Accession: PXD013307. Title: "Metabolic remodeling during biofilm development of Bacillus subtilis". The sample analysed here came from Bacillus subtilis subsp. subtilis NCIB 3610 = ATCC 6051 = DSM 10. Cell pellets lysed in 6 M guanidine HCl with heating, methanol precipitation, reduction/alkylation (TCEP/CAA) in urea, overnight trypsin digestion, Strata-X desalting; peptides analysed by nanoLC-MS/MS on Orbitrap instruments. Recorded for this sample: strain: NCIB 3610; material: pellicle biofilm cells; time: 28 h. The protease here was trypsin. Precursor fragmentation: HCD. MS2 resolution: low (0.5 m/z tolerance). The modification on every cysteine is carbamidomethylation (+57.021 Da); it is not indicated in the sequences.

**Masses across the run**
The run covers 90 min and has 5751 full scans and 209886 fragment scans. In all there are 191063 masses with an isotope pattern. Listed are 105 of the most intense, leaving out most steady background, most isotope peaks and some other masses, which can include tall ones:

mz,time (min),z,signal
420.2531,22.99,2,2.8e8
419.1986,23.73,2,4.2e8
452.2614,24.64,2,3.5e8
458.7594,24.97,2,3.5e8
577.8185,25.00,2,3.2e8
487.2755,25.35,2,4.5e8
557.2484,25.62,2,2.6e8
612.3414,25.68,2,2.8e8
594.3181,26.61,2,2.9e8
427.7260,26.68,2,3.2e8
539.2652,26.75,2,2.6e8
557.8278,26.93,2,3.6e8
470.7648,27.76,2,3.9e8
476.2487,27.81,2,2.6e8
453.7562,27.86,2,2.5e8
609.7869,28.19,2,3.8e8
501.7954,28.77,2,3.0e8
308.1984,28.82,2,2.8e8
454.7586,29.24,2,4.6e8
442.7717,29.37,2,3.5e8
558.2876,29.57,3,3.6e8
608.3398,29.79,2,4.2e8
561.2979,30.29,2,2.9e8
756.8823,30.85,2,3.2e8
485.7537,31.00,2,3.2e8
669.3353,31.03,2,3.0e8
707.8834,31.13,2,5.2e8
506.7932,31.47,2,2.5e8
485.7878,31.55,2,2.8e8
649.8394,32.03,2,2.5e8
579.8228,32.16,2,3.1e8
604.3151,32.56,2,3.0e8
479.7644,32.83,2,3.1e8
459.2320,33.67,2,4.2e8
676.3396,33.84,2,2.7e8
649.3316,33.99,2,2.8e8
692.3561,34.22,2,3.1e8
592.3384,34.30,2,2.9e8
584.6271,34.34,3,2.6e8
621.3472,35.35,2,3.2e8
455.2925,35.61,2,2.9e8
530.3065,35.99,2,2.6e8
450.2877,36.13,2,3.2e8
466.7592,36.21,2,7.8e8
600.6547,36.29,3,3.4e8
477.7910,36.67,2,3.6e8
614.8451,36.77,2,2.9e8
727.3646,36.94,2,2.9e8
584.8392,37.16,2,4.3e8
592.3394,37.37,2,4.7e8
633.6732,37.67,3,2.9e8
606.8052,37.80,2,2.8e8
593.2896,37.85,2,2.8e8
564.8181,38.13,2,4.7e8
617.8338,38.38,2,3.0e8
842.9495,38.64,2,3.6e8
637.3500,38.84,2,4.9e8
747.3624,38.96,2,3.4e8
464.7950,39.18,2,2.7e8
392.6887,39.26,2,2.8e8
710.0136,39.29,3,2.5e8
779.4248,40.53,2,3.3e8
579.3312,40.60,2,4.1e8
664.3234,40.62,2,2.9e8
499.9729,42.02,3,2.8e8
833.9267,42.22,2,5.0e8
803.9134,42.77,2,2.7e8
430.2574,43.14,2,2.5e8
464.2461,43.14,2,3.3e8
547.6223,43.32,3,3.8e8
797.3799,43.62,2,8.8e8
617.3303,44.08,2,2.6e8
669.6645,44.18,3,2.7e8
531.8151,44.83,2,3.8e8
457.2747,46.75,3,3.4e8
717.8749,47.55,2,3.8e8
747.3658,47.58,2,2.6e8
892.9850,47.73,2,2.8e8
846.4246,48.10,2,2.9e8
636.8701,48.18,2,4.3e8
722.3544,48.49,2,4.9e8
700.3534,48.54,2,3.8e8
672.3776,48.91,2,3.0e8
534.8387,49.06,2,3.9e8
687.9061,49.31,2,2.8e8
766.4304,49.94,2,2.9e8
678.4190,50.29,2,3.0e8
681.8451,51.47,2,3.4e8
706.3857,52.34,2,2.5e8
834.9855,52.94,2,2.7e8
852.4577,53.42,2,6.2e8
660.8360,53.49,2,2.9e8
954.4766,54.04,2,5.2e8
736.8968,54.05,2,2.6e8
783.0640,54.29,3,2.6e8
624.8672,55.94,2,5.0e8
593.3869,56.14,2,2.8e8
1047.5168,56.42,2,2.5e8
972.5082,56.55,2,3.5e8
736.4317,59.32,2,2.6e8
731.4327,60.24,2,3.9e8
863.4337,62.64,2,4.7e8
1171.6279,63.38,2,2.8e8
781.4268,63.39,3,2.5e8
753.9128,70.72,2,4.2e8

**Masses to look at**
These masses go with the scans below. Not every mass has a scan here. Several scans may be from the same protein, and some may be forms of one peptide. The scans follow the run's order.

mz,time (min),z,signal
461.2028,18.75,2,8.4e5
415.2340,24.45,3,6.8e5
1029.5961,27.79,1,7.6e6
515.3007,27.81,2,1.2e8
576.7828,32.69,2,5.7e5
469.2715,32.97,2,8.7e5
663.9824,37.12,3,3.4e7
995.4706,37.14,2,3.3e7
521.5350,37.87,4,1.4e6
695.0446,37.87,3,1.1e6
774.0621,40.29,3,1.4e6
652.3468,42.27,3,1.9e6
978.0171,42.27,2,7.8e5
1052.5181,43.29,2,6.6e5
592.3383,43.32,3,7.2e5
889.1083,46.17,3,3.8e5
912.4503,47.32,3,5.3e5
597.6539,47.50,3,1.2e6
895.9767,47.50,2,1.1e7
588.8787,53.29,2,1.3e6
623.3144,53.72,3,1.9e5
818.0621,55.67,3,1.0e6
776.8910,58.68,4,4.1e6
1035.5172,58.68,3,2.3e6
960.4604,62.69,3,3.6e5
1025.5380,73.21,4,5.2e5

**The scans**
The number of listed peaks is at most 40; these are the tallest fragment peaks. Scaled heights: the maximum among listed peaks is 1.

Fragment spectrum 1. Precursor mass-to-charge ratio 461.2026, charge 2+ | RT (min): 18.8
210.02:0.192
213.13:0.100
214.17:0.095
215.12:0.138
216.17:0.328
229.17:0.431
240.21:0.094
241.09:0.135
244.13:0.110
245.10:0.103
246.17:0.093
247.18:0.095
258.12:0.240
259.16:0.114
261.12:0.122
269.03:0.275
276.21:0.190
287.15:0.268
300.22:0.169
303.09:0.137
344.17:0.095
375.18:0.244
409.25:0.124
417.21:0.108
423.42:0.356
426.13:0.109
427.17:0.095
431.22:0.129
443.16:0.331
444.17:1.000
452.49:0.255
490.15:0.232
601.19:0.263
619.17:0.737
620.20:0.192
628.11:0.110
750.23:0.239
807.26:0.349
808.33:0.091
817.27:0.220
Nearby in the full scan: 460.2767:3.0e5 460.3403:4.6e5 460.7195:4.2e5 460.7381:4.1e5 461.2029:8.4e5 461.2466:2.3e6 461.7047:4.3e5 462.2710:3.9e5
Peak identities:
276.21	y2
303.09	b3
375.18	y3
490.15	y4
601.19	y5-H2O
619.17	y5
620.20	y5 isotope
628.11	b6-H2O
750.23	y6
807.26	y7
808.33	y7 isotope
Candidate: NGMEDVEK
Chance of being right: 0.99
Protein: Putative aminotransferase YugH (yugH, Q795M6)

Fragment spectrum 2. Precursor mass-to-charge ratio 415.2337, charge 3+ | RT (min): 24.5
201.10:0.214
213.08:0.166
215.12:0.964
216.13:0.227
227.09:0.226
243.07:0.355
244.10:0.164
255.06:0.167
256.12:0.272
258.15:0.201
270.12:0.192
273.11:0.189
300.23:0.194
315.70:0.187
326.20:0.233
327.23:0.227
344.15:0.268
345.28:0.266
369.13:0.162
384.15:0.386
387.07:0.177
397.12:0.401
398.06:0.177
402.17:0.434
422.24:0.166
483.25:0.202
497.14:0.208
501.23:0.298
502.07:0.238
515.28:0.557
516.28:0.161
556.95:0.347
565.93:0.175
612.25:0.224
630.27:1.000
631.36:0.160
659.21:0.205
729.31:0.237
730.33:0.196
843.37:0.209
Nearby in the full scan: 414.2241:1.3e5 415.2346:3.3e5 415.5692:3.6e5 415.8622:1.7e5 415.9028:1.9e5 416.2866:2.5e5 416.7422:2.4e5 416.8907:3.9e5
Peak identities:
215.12	a2
243.07	b2
258.15	b5 2+ or y4 2+
300.23	b3
315.70	y5 2+ or y8 3+
384.15	y3-H2O
402.17	y3
501.23	y9 2+
515.28	y4
516.28	y4 isotope
565.93	y10 2+
630.27	y5
631.36	y5 isotope
729.31	b7 or y6
843.37	y7
Candidate: LEGTNVDLGK(but)K
Chance of being right: 0.85
Other possibilities: LEGTNVDLGKK(but) (0.05)
The site of the modification is ambiguous.
Protein: Succinate--CoA ligase [ADP-forming] subunit beta (sucC, P80886)

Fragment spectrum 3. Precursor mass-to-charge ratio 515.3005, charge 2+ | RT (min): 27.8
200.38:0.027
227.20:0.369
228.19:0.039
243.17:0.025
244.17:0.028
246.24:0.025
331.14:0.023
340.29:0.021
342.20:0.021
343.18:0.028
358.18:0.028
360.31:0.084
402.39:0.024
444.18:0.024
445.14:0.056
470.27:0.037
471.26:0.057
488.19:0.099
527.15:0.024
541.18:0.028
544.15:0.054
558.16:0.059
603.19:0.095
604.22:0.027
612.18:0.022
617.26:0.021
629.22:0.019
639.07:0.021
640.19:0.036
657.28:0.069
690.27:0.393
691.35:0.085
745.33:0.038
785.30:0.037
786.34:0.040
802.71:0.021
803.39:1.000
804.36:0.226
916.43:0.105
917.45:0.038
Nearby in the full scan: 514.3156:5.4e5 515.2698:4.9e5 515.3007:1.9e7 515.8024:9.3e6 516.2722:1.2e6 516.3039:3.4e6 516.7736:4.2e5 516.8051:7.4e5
Peak identities:
227.20	b2
246.24	y2
340.29	b3
342.20	y3-H2O
343.18	y3-NH3
360.31	y3
471.26	y4-NH3
488.19	y4
603.19	y5
604.22	y5 isotope
690.27	y6
691.35	y6 isotope
785.30	y7-H2O
786.34	y7-NH3
803.39	y7
804.36	y7 isotope
916.43	y8
917.45	y8 isotope
Candidate: IILSDQNVK
Chance of being right: 0.99
Protein: Succinate--CoA ligase [ADP-forming] subunit beta (sucC, P80886)

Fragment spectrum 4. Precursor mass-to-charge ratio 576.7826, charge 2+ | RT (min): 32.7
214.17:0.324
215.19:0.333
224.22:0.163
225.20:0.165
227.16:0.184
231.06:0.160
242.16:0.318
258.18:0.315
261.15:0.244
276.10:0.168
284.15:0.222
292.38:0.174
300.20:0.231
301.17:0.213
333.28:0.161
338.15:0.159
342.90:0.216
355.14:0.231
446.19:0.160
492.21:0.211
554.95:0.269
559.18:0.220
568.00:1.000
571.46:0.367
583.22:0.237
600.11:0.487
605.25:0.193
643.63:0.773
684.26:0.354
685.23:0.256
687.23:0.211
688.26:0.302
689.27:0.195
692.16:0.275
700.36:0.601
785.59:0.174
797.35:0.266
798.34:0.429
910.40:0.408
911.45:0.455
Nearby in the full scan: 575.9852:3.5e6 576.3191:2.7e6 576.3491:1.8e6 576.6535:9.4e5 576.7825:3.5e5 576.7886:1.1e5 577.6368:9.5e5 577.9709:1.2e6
Peak identities:
215.19	a2
225.20	b2-H2O
276.10	y2
492.21	y4
568.00	precursor-H2O 2+
605.25	y5
692.16	y6
910.40	y8
Candidate: ELSMSLSETR
Chance of being right: 0.99
Protein: Protein XpaC (xpaC, P37467)

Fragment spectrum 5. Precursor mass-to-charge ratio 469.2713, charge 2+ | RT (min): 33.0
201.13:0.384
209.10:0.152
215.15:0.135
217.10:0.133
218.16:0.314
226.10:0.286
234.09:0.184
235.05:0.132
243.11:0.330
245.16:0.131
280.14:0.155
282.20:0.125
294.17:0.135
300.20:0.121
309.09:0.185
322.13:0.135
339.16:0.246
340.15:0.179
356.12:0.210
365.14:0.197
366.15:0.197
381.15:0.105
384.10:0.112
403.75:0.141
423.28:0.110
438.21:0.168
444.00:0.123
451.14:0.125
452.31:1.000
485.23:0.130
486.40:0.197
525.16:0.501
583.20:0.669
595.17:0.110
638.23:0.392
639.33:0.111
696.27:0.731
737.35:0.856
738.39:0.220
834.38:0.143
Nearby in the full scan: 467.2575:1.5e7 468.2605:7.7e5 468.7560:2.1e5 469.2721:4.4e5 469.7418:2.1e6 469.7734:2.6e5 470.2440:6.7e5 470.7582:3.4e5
Peak identities:
201.13	b2
217.10	y2-NH3
234.09	y2
282.20	b3-H2O
300.20	b3
381.15	y3
438.21	y4
525.16	y5
638.23	y6
639.33	y6 isotope
737.35	y7
738.39	y7 isotope
Candidate: TVVISGFSK
Chance of being right: 0.99
Protein: Putative aminotransferase YugH (yugH, Q795M6)

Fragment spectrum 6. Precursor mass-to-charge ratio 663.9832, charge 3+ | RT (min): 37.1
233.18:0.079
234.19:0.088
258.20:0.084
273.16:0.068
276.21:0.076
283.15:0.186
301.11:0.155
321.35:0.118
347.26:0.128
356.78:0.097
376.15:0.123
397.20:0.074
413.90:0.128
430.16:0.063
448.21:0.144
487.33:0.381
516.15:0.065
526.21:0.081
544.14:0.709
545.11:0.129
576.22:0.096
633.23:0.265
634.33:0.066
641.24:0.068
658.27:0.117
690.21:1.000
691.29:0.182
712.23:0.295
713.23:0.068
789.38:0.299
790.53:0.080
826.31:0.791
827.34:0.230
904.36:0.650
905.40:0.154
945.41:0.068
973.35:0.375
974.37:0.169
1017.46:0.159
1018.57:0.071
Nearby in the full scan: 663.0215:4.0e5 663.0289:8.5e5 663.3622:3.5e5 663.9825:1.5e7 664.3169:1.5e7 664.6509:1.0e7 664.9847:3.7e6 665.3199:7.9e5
Peak identities:
273.16	a2
276.21	y2
283.15	b2-H2O
301.11	b2
321.35	b6 2+
347.26	y3
356.78	b7 2+
397.20	b4-H2O
413.90	b8 2+
430.16	y4-H2O
448.21	y4
487.33	b9 2+
516.15	a5
526.21	b5-H2O
544.14	b5
545.11	b5 isotope
576.22	y6
633.23	y7
634.33	y7 isotope
641.24	b6
658.27	precursor-H2O 3+
690.21	y8
691.29	y8 isotope
712.23	b7
713.23	b7 isotope
789.38	y9
790.53	y9 isotope
826.31	b8
827.34	b8 isotope
904.36	y10
905.40	y10 isotope
945.41	a9
973.35	b9
974.37	b9 isotope
1017.46	y11
1018.57	y11 isotope
Candidate: HYGGEPANFLDVGGGATAEK
Chance of being right: 0.99
Protein: Succinate--CoA ligase [ADP-forming] subunit beta (sucC, P80886)

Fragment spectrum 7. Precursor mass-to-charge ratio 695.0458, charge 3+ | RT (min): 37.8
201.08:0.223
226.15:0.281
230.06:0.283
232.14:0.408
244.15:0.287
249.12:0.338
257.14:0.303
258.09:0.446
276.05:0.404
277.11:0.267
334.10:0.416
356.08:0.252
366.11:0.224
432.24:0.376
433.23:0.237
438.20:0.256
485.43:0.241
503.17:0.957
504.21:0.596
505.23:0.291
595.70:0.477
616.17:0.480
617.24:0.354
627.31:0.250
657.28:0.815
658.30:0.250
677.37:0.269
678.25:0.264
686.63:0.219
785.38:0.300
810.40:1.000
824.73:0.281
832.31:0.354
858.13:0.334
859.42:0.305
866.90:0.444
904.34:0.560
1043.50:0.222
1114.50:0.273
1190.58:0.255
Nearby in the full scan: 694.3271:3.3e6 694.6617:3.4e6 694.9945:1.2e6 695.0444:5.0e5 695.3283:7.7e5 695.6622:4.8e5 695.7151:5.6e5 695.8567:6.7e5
Peak identities:
334.10	b3-H2O or b6 2+
627.31	y11 2+
657.28	y6
658.30	y6 isotope
785.38	y7
810.40	y14 2+
866.90	y15 2+
Candidate: TSYLSDYVQQIKPSGIRK
Chance of being right: 0.90
Protein: Putative aminotransferase YugH (yugH, Q795M6)

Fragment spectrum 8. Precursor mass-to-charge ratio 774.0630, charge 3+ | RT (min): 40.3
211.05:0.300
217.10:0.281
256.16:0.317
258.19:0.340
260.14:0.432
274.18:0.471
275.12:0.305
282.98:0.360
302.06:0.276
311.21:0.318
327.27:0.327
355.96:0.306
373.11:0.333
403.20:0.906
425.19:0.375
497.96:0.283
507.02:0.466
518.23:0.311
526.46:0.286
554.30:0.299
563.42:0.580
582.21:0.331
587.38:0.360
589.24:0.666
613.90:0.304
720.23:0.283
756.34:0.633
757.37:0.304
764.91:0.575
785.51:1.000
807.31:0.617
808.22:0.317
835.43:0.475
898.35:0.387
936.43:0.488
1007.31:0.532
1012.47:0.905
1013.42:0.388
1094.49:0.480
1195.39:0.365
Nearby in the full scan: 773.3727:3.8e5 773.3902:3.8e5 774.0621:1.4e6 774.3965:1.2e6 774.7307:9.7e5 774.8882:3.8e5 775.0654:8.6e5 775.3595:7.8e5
Peak identities:
403.20	y4
425.19	b3
497.96	b9-H2O 2+
507.02	b9 2+
518.23	y5
554.30	b10-H2O 2+
563.42	b10 2+
589.24	y6
613.90	b11 2+
720.23	y7
785.51	b7
807.31	y8
808.22	y8 isotope
898.35	b8
936.43	y9
1007.31	y10
1012.47	b9
1013.42	b9 isotope
1094.49	y11
1195.39	y12
Candidate: K(but)ILSESGLNITSAESMADGAQK
Chance of being right: 0.50
Other possibilities: something unlisted (0.50)
Protein: Succinate--CoA ligase [ADP-forming] subunit beta (sucC, P80886), if the peptide is right

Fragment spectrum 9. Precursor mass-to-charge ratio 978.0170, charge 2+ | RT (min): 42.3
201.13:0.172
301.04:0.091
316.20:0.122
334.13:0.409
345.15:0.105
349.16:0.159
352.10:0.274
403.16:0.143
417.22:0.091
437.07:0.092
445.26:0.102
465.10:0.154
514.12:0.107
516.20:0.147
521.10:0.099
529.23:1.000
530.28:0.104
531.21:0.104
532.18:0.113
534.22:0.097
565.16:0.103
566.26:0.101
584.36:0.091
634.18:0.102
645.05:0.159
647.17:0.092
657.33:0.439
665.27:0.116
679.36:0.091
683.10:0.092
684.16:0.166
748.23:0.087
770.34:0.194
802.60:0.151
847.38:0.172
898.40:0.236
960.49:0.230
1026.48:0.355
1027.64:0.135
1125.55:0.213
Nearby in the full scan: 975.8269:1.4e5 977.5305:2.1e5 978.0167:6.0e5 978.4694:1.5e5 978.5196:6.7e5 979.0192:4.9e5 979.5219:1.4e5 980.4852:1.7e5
Compared with scan 7, the neutral mass is about 128.10 Da lighter. Moved by the same mass, divided by the ion's charge: scan 7's y6 to 529.23 (y5 here), y7 to 657.33 (y6 here), y15 2+ to 802.60 (y14 2+ here).
Peak identities:
334.13	b3-H2O
345.15	y3
352.10	b3
437.07	a4
465.10	b4
529.23	y5
530.28	y5 isotope
534.22	b5-H2O
645.05	y11 2+
657.33	y6
770.34	y7
802.60	y14 2+
898.40	y8
1026.48	y9
1027.64	y9 isotope
1125.55	y10
Candidate: TSYLSDYVQQIKPSGIR
Chance of being right: 0.99
Protein: Putative aminotransferase YugH (yugH, Q795M6)

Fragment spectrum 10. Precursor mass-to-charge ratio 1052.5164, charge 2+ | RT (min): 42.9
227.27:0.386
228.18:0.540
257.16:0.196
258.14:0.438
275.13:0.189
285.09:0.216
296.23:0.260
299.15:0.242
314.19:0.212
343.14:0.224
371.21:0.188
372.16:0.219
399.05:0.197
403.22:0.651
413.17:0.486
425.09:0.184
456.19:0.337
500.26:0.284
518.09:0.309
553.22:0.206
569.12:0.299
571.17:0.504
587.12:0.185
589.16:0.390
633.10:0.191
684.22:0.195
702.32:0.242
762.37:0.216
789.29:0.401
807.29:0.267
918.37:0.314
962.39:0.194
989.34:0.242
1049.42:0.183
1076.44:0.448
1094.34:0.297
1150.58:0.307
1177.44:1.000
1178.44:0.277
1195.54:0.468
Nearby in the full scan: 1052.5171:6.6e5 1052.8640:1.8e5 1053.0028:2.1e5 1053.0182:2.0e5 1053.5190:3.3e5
Peak identities: none
Candidate: no confident match

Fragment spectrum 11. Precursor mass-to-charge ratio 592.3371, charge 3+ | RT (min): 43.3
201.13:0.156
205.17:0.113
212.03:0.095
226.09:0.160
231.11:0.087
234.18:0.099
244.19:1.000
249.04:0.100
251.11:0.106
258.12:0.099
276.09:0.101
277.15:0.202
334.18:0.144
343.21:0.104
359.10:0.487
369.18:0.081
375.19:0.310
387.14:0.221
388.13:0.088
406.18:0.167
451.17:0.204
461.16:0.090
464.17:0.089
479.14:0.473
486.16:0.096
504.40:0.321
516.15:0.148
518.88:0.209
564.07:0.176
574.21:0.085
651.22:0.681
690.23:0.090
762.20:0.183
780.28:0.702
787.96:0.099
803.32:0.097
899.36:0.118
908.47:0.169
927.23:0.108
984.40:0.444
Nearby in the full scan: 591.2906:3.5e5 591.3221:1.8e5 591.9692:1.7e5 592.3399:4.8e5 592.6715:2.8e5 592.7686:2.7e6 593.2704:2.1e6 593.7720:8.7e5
Peak identities: none
Candidate: unidentified

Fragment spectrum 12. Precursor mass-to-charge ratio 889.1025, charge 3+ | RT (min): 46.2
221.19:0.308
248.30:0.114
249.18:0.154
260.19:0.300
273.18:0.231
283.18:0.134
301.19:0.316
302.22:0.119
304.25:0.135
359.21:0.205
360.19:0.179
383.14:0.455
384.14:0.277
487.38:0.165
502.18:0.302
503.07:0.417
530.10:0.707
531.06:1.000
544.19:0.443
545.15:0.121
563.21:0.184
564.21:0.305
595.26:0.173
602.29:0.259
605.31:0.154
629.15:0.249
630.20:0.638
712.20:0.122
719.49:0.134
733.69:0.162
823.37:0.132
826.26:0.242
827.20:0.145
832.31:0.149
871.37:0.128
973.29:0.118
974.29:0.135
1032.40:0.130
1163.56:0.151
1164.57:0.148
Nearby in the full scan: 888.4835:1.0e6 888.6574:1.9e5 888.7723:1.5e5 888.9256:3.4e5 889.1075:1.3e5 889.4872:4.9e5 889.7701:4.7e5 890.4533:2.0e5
Against scan 6, this peptide measures about 675.36 Da heavier. The peaks in common include scan 6's b2, b5, b7, b8, b9 and b9 2+.
Peak identities:
283.18	b2-H2O
301.19	b2
487.38	b9 2+
544.19	b5
545.15	b5 isotope
595.26	y5
712.20	b7
826.26	b8
827.20	b8 isotope
973.29	b9
Candidate: HYGGEPANFLDVGGGATAEKVTEAFK
Chance of being right: 0.60
Other possibilities: something unlisted (0.40)
Protein: Succinate--CoA ligase [ADP-forming] subunit beta (sucC, P80886), if the peptide is right

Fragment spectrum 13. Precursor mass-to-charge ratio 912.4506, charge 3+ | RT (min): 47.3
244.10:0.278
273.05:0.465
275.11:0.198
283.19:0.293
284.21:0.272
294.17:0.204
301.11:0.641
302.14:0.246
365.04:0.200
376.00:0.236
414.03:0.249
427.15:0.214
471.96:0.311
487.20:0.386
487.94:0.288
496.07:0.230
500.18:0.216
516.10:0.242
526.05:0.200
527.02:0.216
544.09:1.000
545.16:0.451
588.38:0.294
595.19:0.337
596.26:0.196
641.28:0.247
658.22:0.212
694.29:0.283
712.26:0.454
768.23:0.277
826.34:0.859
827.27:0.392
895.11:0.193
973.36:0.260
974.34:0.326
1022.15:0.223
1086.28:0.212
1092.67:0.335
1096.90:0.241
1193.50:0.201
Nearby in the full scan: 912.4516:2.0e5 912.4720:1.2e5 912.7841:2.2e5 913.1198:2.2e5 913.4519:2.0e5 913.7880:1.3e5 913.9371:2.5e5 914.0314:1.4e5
Relative to scan 6, this peptide measures about 745.40 Da heavier. Recurring here: scan 6's b2, b5, b6, b7, b8, b9 and b9 2+. Moved by the same mass: scan 6's y3 to 1092.67 (y9 here), y4 to 1193.50 (y10 here).
Peak identities:
273.05	a2
294.17	y2
301.11	b2
365.04	y3
487.20	b9 2+
544.09	b5
545.16	b5 isotope
588.38	y17 3+ or y10-H2O 2+
595.19	y5
641.28	b6
694.29	y6
712.26	b7
768.23	y15 2+
826.34	b8
827.27	b8 isotope
973.36	b9
1092.67	y9
1096.90	y21 2+
1193.50	y10
Candidate: HYGGEPANFLDVGGGATAEK(but)VTEAFK
Chance of being right: 0.85
Other possibilities: something unlisted (0.15)
Protein: Succinate--CoA ligase [ADP-forming] subunit beta (sucC, P80886)

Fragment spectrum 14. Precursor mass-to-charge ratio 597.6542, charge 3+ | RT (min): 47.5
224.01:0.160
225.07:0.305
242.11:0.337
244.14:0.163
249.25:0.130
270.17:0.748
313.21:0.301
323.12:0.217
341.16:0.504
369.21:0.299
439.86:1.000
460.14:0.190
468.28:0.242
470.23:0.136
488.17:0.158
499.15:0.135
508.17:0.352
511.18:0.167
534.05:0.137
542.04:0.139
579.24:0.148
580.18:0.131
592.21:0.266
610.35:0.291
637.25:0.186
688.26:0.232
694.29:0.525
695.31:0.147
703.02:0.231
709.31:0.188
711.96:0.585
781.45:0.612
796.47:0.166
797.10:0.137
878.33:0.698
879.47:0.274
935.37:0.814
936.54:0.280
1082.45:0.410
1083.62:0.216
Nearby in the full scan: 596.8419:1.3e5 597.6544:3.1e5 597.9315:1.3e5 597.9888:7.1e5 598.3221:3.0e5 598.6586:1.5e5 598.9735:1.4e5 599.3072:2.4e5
Peak identities:
242.11	a3
270.17	b3 or y2-H2O
341.16	a4
369.21	b4
439.86	y8 2+
468.28	y9 2+
508.17	y4
542.04	y10 2+
610.35	b7
637.25	y5
694.29	y6
695.31	y6 isotope
703.02	y14-H2O 2+
709.31	b8
711.96	y14 2+
781.45	y7
878.33	y8
879.47	y8 isotope
935.37	y9
936.54	y9 isotope
1082.45	y10
1083.62	y10 isotope
Candidate: VAVVPGSVFGPSGEGYIR
Chance of being right: 0.99
Protein: Putative aminotransferase YugH (yugH, Q795M6)

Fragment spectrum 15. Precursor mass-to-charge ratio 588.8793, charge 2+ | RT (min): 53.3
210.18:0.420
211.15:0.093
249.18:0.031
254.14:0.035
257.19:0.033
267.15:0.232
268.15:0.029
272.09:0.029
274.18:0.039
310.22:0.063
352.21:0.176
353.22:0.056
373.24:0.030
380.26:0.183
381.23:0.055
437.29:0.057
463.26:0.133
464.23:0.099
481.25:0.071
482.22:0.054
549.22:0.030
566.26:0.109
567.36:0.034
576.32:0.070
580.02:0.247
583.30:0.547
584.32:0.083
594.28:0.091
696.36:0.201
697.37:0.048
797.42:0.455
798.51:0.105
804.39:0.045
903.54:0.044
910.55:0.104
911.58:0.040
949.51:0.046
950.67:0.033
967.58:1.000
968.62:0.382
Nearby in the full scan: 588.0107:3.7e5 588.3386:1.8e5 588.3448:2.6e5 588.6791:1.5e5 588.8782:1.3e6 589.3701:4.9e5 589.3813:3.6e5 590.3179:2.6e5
Peak identities: none
Candidate: not identified

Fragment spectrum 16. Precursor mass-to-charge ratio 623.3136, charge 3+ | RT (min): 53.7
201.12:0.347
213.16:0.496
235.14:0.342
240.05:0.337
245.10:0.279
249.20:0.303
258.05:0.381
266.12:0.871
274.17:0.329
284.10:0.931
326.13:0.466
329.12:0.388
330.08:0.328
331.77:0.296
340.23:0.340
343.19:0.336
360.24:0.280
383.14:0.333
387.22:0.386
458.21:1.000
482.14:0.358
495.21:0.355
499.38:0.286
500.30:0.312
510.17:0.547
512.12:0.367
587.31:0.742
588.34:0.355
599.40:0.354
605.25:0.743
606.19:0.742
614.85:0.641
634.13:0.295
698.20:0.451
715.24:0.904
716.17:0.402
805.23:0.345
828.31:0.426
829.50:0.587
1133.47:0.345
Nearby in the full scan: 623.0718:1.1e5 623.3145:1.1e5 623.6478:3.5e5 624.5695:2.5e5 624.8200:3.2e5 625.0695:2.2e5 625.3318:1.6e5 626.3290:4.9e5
Peak identities:
274.17	y2
383.14	a3
387.22	y3
458.21	y4
482.14	b4
587.31	y5
588.34	y5 isotope
634.13	y11-H2O 2+
715.24	y6
716.17	y6 isotope
828.31	y7
Candidate: CSYATSIEQLQEALVR
Chance of being right: 0.99
Protein: Putative aminotransferase YugH (yugH, Q795M6)

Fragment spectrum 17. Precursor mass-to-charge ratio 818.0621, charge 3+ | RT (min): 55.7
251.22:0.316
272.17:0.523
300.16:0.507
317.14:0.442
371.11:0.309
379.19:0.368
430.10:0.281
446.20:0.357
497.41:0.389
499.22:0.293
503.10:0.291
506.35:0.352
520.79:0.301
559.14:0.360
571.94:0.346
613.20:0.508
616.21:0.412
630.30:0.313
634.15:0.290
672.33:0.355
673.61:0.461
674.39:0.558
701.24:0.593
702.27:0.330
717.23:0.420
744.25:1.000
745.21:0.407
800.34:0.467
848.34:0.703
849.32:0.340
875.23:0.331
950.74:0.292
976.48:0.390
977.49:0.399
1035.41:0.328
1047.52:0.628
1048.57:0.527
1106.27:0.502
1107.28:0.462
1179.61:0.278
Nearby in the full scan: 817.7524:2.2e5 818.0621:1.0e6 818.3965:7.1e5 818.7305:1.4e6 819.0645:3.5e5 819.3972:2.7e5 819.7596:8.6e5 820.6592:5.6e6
Peak identities:
317.14	y3
379.19	b3
446.20	y4
559.14	y5
613.20	b5
630.30	y6
673.61	y13 2+
701.24	y7
702.27	y7 isotope
744.25	b6
745.21	b6 isotope
848.34	y8
849.32	y8 isotope
875.23	b7
976.48	y9
1035.41	b8
1047.52	y10
1048.57	y10 isotope
1106.27	b9
Candidate: IHQYAMMCAPAMAQFAALEGLK
Chance of being right: 0.99
Protein: Putative aminotransferase YugH (yugH, Q795M6)

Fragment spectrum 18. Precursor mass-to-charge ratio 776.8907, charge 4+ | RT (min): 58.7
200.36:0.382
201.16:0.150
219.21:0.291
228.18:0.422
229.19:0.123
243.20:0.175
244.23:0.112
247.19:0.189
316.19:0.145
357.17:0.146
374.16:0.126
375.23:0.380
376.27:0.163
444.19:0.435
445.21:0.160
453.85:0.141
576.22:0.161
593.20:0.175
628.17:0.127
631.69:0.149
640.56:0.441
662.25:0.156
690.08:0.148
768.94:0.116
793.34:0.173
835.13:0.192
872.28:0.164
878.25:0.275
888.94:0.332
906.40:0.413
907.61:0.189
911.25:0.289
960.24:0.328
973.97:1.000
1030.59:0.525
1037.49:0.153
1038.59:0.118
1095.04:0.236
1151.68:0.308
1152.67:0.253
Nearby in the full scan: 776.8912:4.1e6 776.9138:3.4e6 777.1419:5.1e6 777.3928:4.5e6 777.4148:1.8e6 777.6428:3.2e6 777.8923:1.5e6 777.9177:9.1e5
Peak identities:
200.36	a2
228.18	b2
243.20	y2-NH3
357.17	b3-H2O
375.23	b3
444.19	y4
445.21	y4 isotope
628.17	y12 2+
662.25	y6
835.13	y23 3+
960.24	y26 3+
973.97	y18 2+
1095.04	y20 2+
1151.68	y21 2+
Candidate: NLFVESLNEIGLSCHHPGGAFYAFPSIK
Chance of being right: 0.90
Protein: Putative aminotransferase YugH (yugH, Q795M6)

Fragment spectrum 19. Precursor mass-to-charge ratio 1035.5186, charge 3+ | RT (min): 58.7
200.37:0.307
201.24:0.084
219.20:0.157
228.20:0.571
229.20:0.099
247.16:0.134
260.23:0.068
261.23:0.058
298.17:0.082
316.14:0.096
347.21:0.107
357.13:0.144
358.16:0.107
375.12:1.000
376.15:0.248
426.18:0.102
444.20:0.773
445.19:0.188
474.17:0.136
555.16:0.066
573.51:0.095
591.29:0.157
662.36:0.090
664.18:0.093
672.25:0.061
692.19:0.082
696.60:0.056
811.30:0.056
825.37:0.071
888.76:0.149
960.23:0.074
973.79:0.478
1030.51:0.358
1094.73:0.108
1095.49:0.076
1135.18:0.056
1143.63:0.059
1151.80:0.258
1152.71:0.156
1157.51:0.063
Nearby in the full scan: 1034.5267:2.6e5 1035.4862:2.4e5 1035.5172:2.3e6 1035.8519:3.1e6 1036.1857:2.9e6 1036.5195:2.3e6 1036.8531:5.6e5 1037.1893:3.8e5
Same neutral mass as scan 18, at another charge and at about the same time. Shared peaks include scan 18's b2, b3, y4, y6, y18 2+, y20 2+ and y21 2+.
Peak identities:
228.20	b2
260.23	y2
347.21	y3
357.13	b3-H2O
375.12	b3
376.15	b3 isotope
426.18	y4-H2O
444.20	y4
445.19	y4 isotope
474.17	b4
591.29	y5
662.36	y6
672.25	b6-H2O
696.60	y13 2+
825.37	y7
888.76	y16 2+
973.79	y18 2+
1030.51	y19 2+
1094.73	y20 2+
1151.80	y21 2+
1157.51	y11
Candidate: NLFVESLNEIGLSCHHPGGAFYAFPSIK
Chance of being right: 0.99
Protein: Putative aminotransferase YugH (yugH, Q795M6)

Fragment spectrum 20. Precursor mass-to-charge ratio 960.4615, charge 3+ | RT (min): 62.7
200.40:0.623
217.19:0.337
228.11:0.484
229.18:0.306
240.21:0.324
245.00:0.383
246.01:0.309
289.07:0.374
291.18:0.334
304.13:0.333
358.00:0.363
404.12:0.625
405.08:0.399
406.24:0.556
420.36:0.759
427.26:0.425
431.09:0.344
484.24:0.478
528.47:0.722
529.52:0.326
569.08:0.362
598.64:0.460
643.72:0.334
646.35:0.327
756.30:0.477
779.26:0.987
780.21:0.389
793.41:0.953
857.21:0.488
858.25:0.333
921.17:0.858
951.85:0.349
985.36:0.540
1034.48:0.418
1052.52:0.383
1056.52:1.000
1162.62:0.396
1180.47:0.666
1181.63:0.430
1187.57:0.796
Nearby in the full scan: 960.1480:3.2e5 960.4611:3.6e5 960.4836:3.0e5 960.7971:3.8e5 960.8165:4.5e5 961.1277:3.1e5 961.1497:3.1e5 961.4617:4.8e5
Peak identities:
289.07	y3
404.12	y4
646.35	y6
756.30	b6
793.41	y7
857.21	b7
858.25	b7 isotope
921.17	y8
985.36	b8
1034.48	y9
1056.52	b9
1187.57	b10
Candidate: RLEEDLTQAMGDEIDELQFELDAAK
Chance of being right: 0.99
Protein: Protein XpaC (xpaC, P37467)

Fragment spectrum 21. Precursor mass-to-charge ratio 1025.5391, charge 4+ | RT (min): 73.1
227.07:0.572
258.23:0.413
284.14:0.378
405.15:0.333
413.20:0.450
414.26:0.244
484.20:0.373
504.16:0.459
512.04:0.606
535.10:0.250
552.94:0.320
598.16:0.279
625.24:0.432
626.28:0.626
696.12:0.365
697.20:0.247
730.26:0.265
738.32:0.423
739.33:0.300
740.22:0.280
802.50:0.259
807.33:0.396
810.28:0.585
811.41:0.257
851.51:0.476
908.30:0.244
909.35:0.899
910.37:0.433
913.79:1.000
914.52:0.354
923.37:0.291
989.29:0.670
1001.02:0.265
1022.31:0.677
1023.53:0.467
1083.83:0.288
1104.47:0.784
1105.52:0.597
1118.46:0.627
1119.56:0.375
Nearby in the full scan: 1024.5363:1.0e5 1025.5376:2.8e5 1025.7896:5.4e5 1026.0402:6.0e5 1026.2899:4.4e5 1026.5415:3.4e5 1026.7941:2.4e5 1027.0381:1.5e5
Peak identities:
284.14	b3
504.16	y9 2+
535.10	y5
552.94	y10 2+
730.26	b14 2+
810.28	b8
811.41	b8 isotope
851.51	y17 2+
908.30	y8
909.35	b9
910.37	b9 isotope
1001.02	y20 2+
1022.31	b10
1104.47	y10
1105.52	y10 isotope
1118.46	y22 2+ or b11-NH3
Candidate: AIVNPGEEVIIPEPCFVAYDALVSLAGGIPVHVHTTADK
Chance of being right: 0.90
Protein: Putative aminotransferase YugH (yugH, Q795M6)

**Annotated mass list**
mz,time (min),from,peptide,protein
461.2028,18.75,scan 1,NGMEDVEK,yugH
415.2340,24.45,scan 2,LEGTNVDLGK(but)K (site uncertain),sucC
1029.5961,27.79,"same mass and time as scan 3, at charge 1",IILSDQNVK,sucC
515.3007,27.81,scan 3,IILSDQNVK,sucC
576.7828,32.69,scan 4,ELSMSLSETR,xpaC
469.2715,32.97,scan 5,TVVISGFSK,yugH
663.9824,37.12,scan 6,HYGGEPANFLDVGGGATAEK,sucC
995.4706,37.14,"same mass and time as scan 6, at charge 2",HYGGEPANFLDVGGGATAEK,sucC
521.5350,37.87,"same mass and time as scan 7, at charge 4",TSYLSDYVQQIKPSGIRK,yugH
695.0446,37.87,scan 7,TSYLSDYVQQIKPSGIRK,yugH
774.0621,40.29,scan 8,K(but)ILSESGLNITSAESMADGAQK (uncertain),"sucC, if the peptide is right"
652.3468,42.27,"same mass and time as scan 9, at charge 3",TSYLSDYVQQIKPSGIR,yugH
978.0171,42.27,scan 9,TSYLSDYVQQIKPSGIR,yugH
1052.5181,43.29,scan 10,no label,-
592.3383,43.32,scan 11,no label,-
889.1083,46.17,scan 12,HYGGEPANFLDVGGGATAEKVTEAFK (uncertain),"sucC, if the peptide is right"
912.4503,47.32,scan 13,HYGGEPANFLDVGGGATAEK(but)VTEAFK,sucC
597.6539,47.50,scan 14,VAVVPGSVFGPSGEGYIR,yugH
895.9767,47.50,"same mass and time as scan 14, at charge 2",VAVVPGSVFGPSGEGYIR,yugH
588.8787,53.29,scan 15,no label,-
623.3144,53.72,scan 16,CSYATSIEQLQEALVR,yugH
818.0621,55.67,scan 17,IHQYAMMCAPAMAQFAALEGLK,yugH
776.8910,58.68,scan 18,NLFVESLNEIGLSCHHPGGAFYAFPSIK,yugH
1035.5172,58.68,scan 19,NLFVESLNEIGLSCHHPGGAFYAFPSIK,yugH
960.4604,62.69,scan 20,RLEEDLTQAMGDEIDELQFELDAAK,xpaC
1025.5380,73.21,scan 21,AIVNPGEEVIIPEPCFVAYDALVSLAGGIPVHVHTTADK,yugH

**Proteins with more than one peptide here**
- Scans 1, 5, 7, 9, 14, 16, 17, 18, 19 and 21: 9 peptides of Putative aminotransferase YugH (yugH, Q795M6). These scans cover residues 2-19, 108-146, 226-234, 259-288, 298-325 and 344-377 of its 386 residues.
- Scans 2, 3, 6 and 13: 4 peptides of Succinate--CoA ligase [ADP-forming] subunit beta (sucC, P80886). These scans cover residues 278-312 and 349-359 of its 385 residues. Scans 8 and 12 may belong here too.
- Scans 4 and 20: 2 peptides of Protein XpaC (xpaC, P37467). These scans cover residues 157-166 and 175-199 of its 204 residues.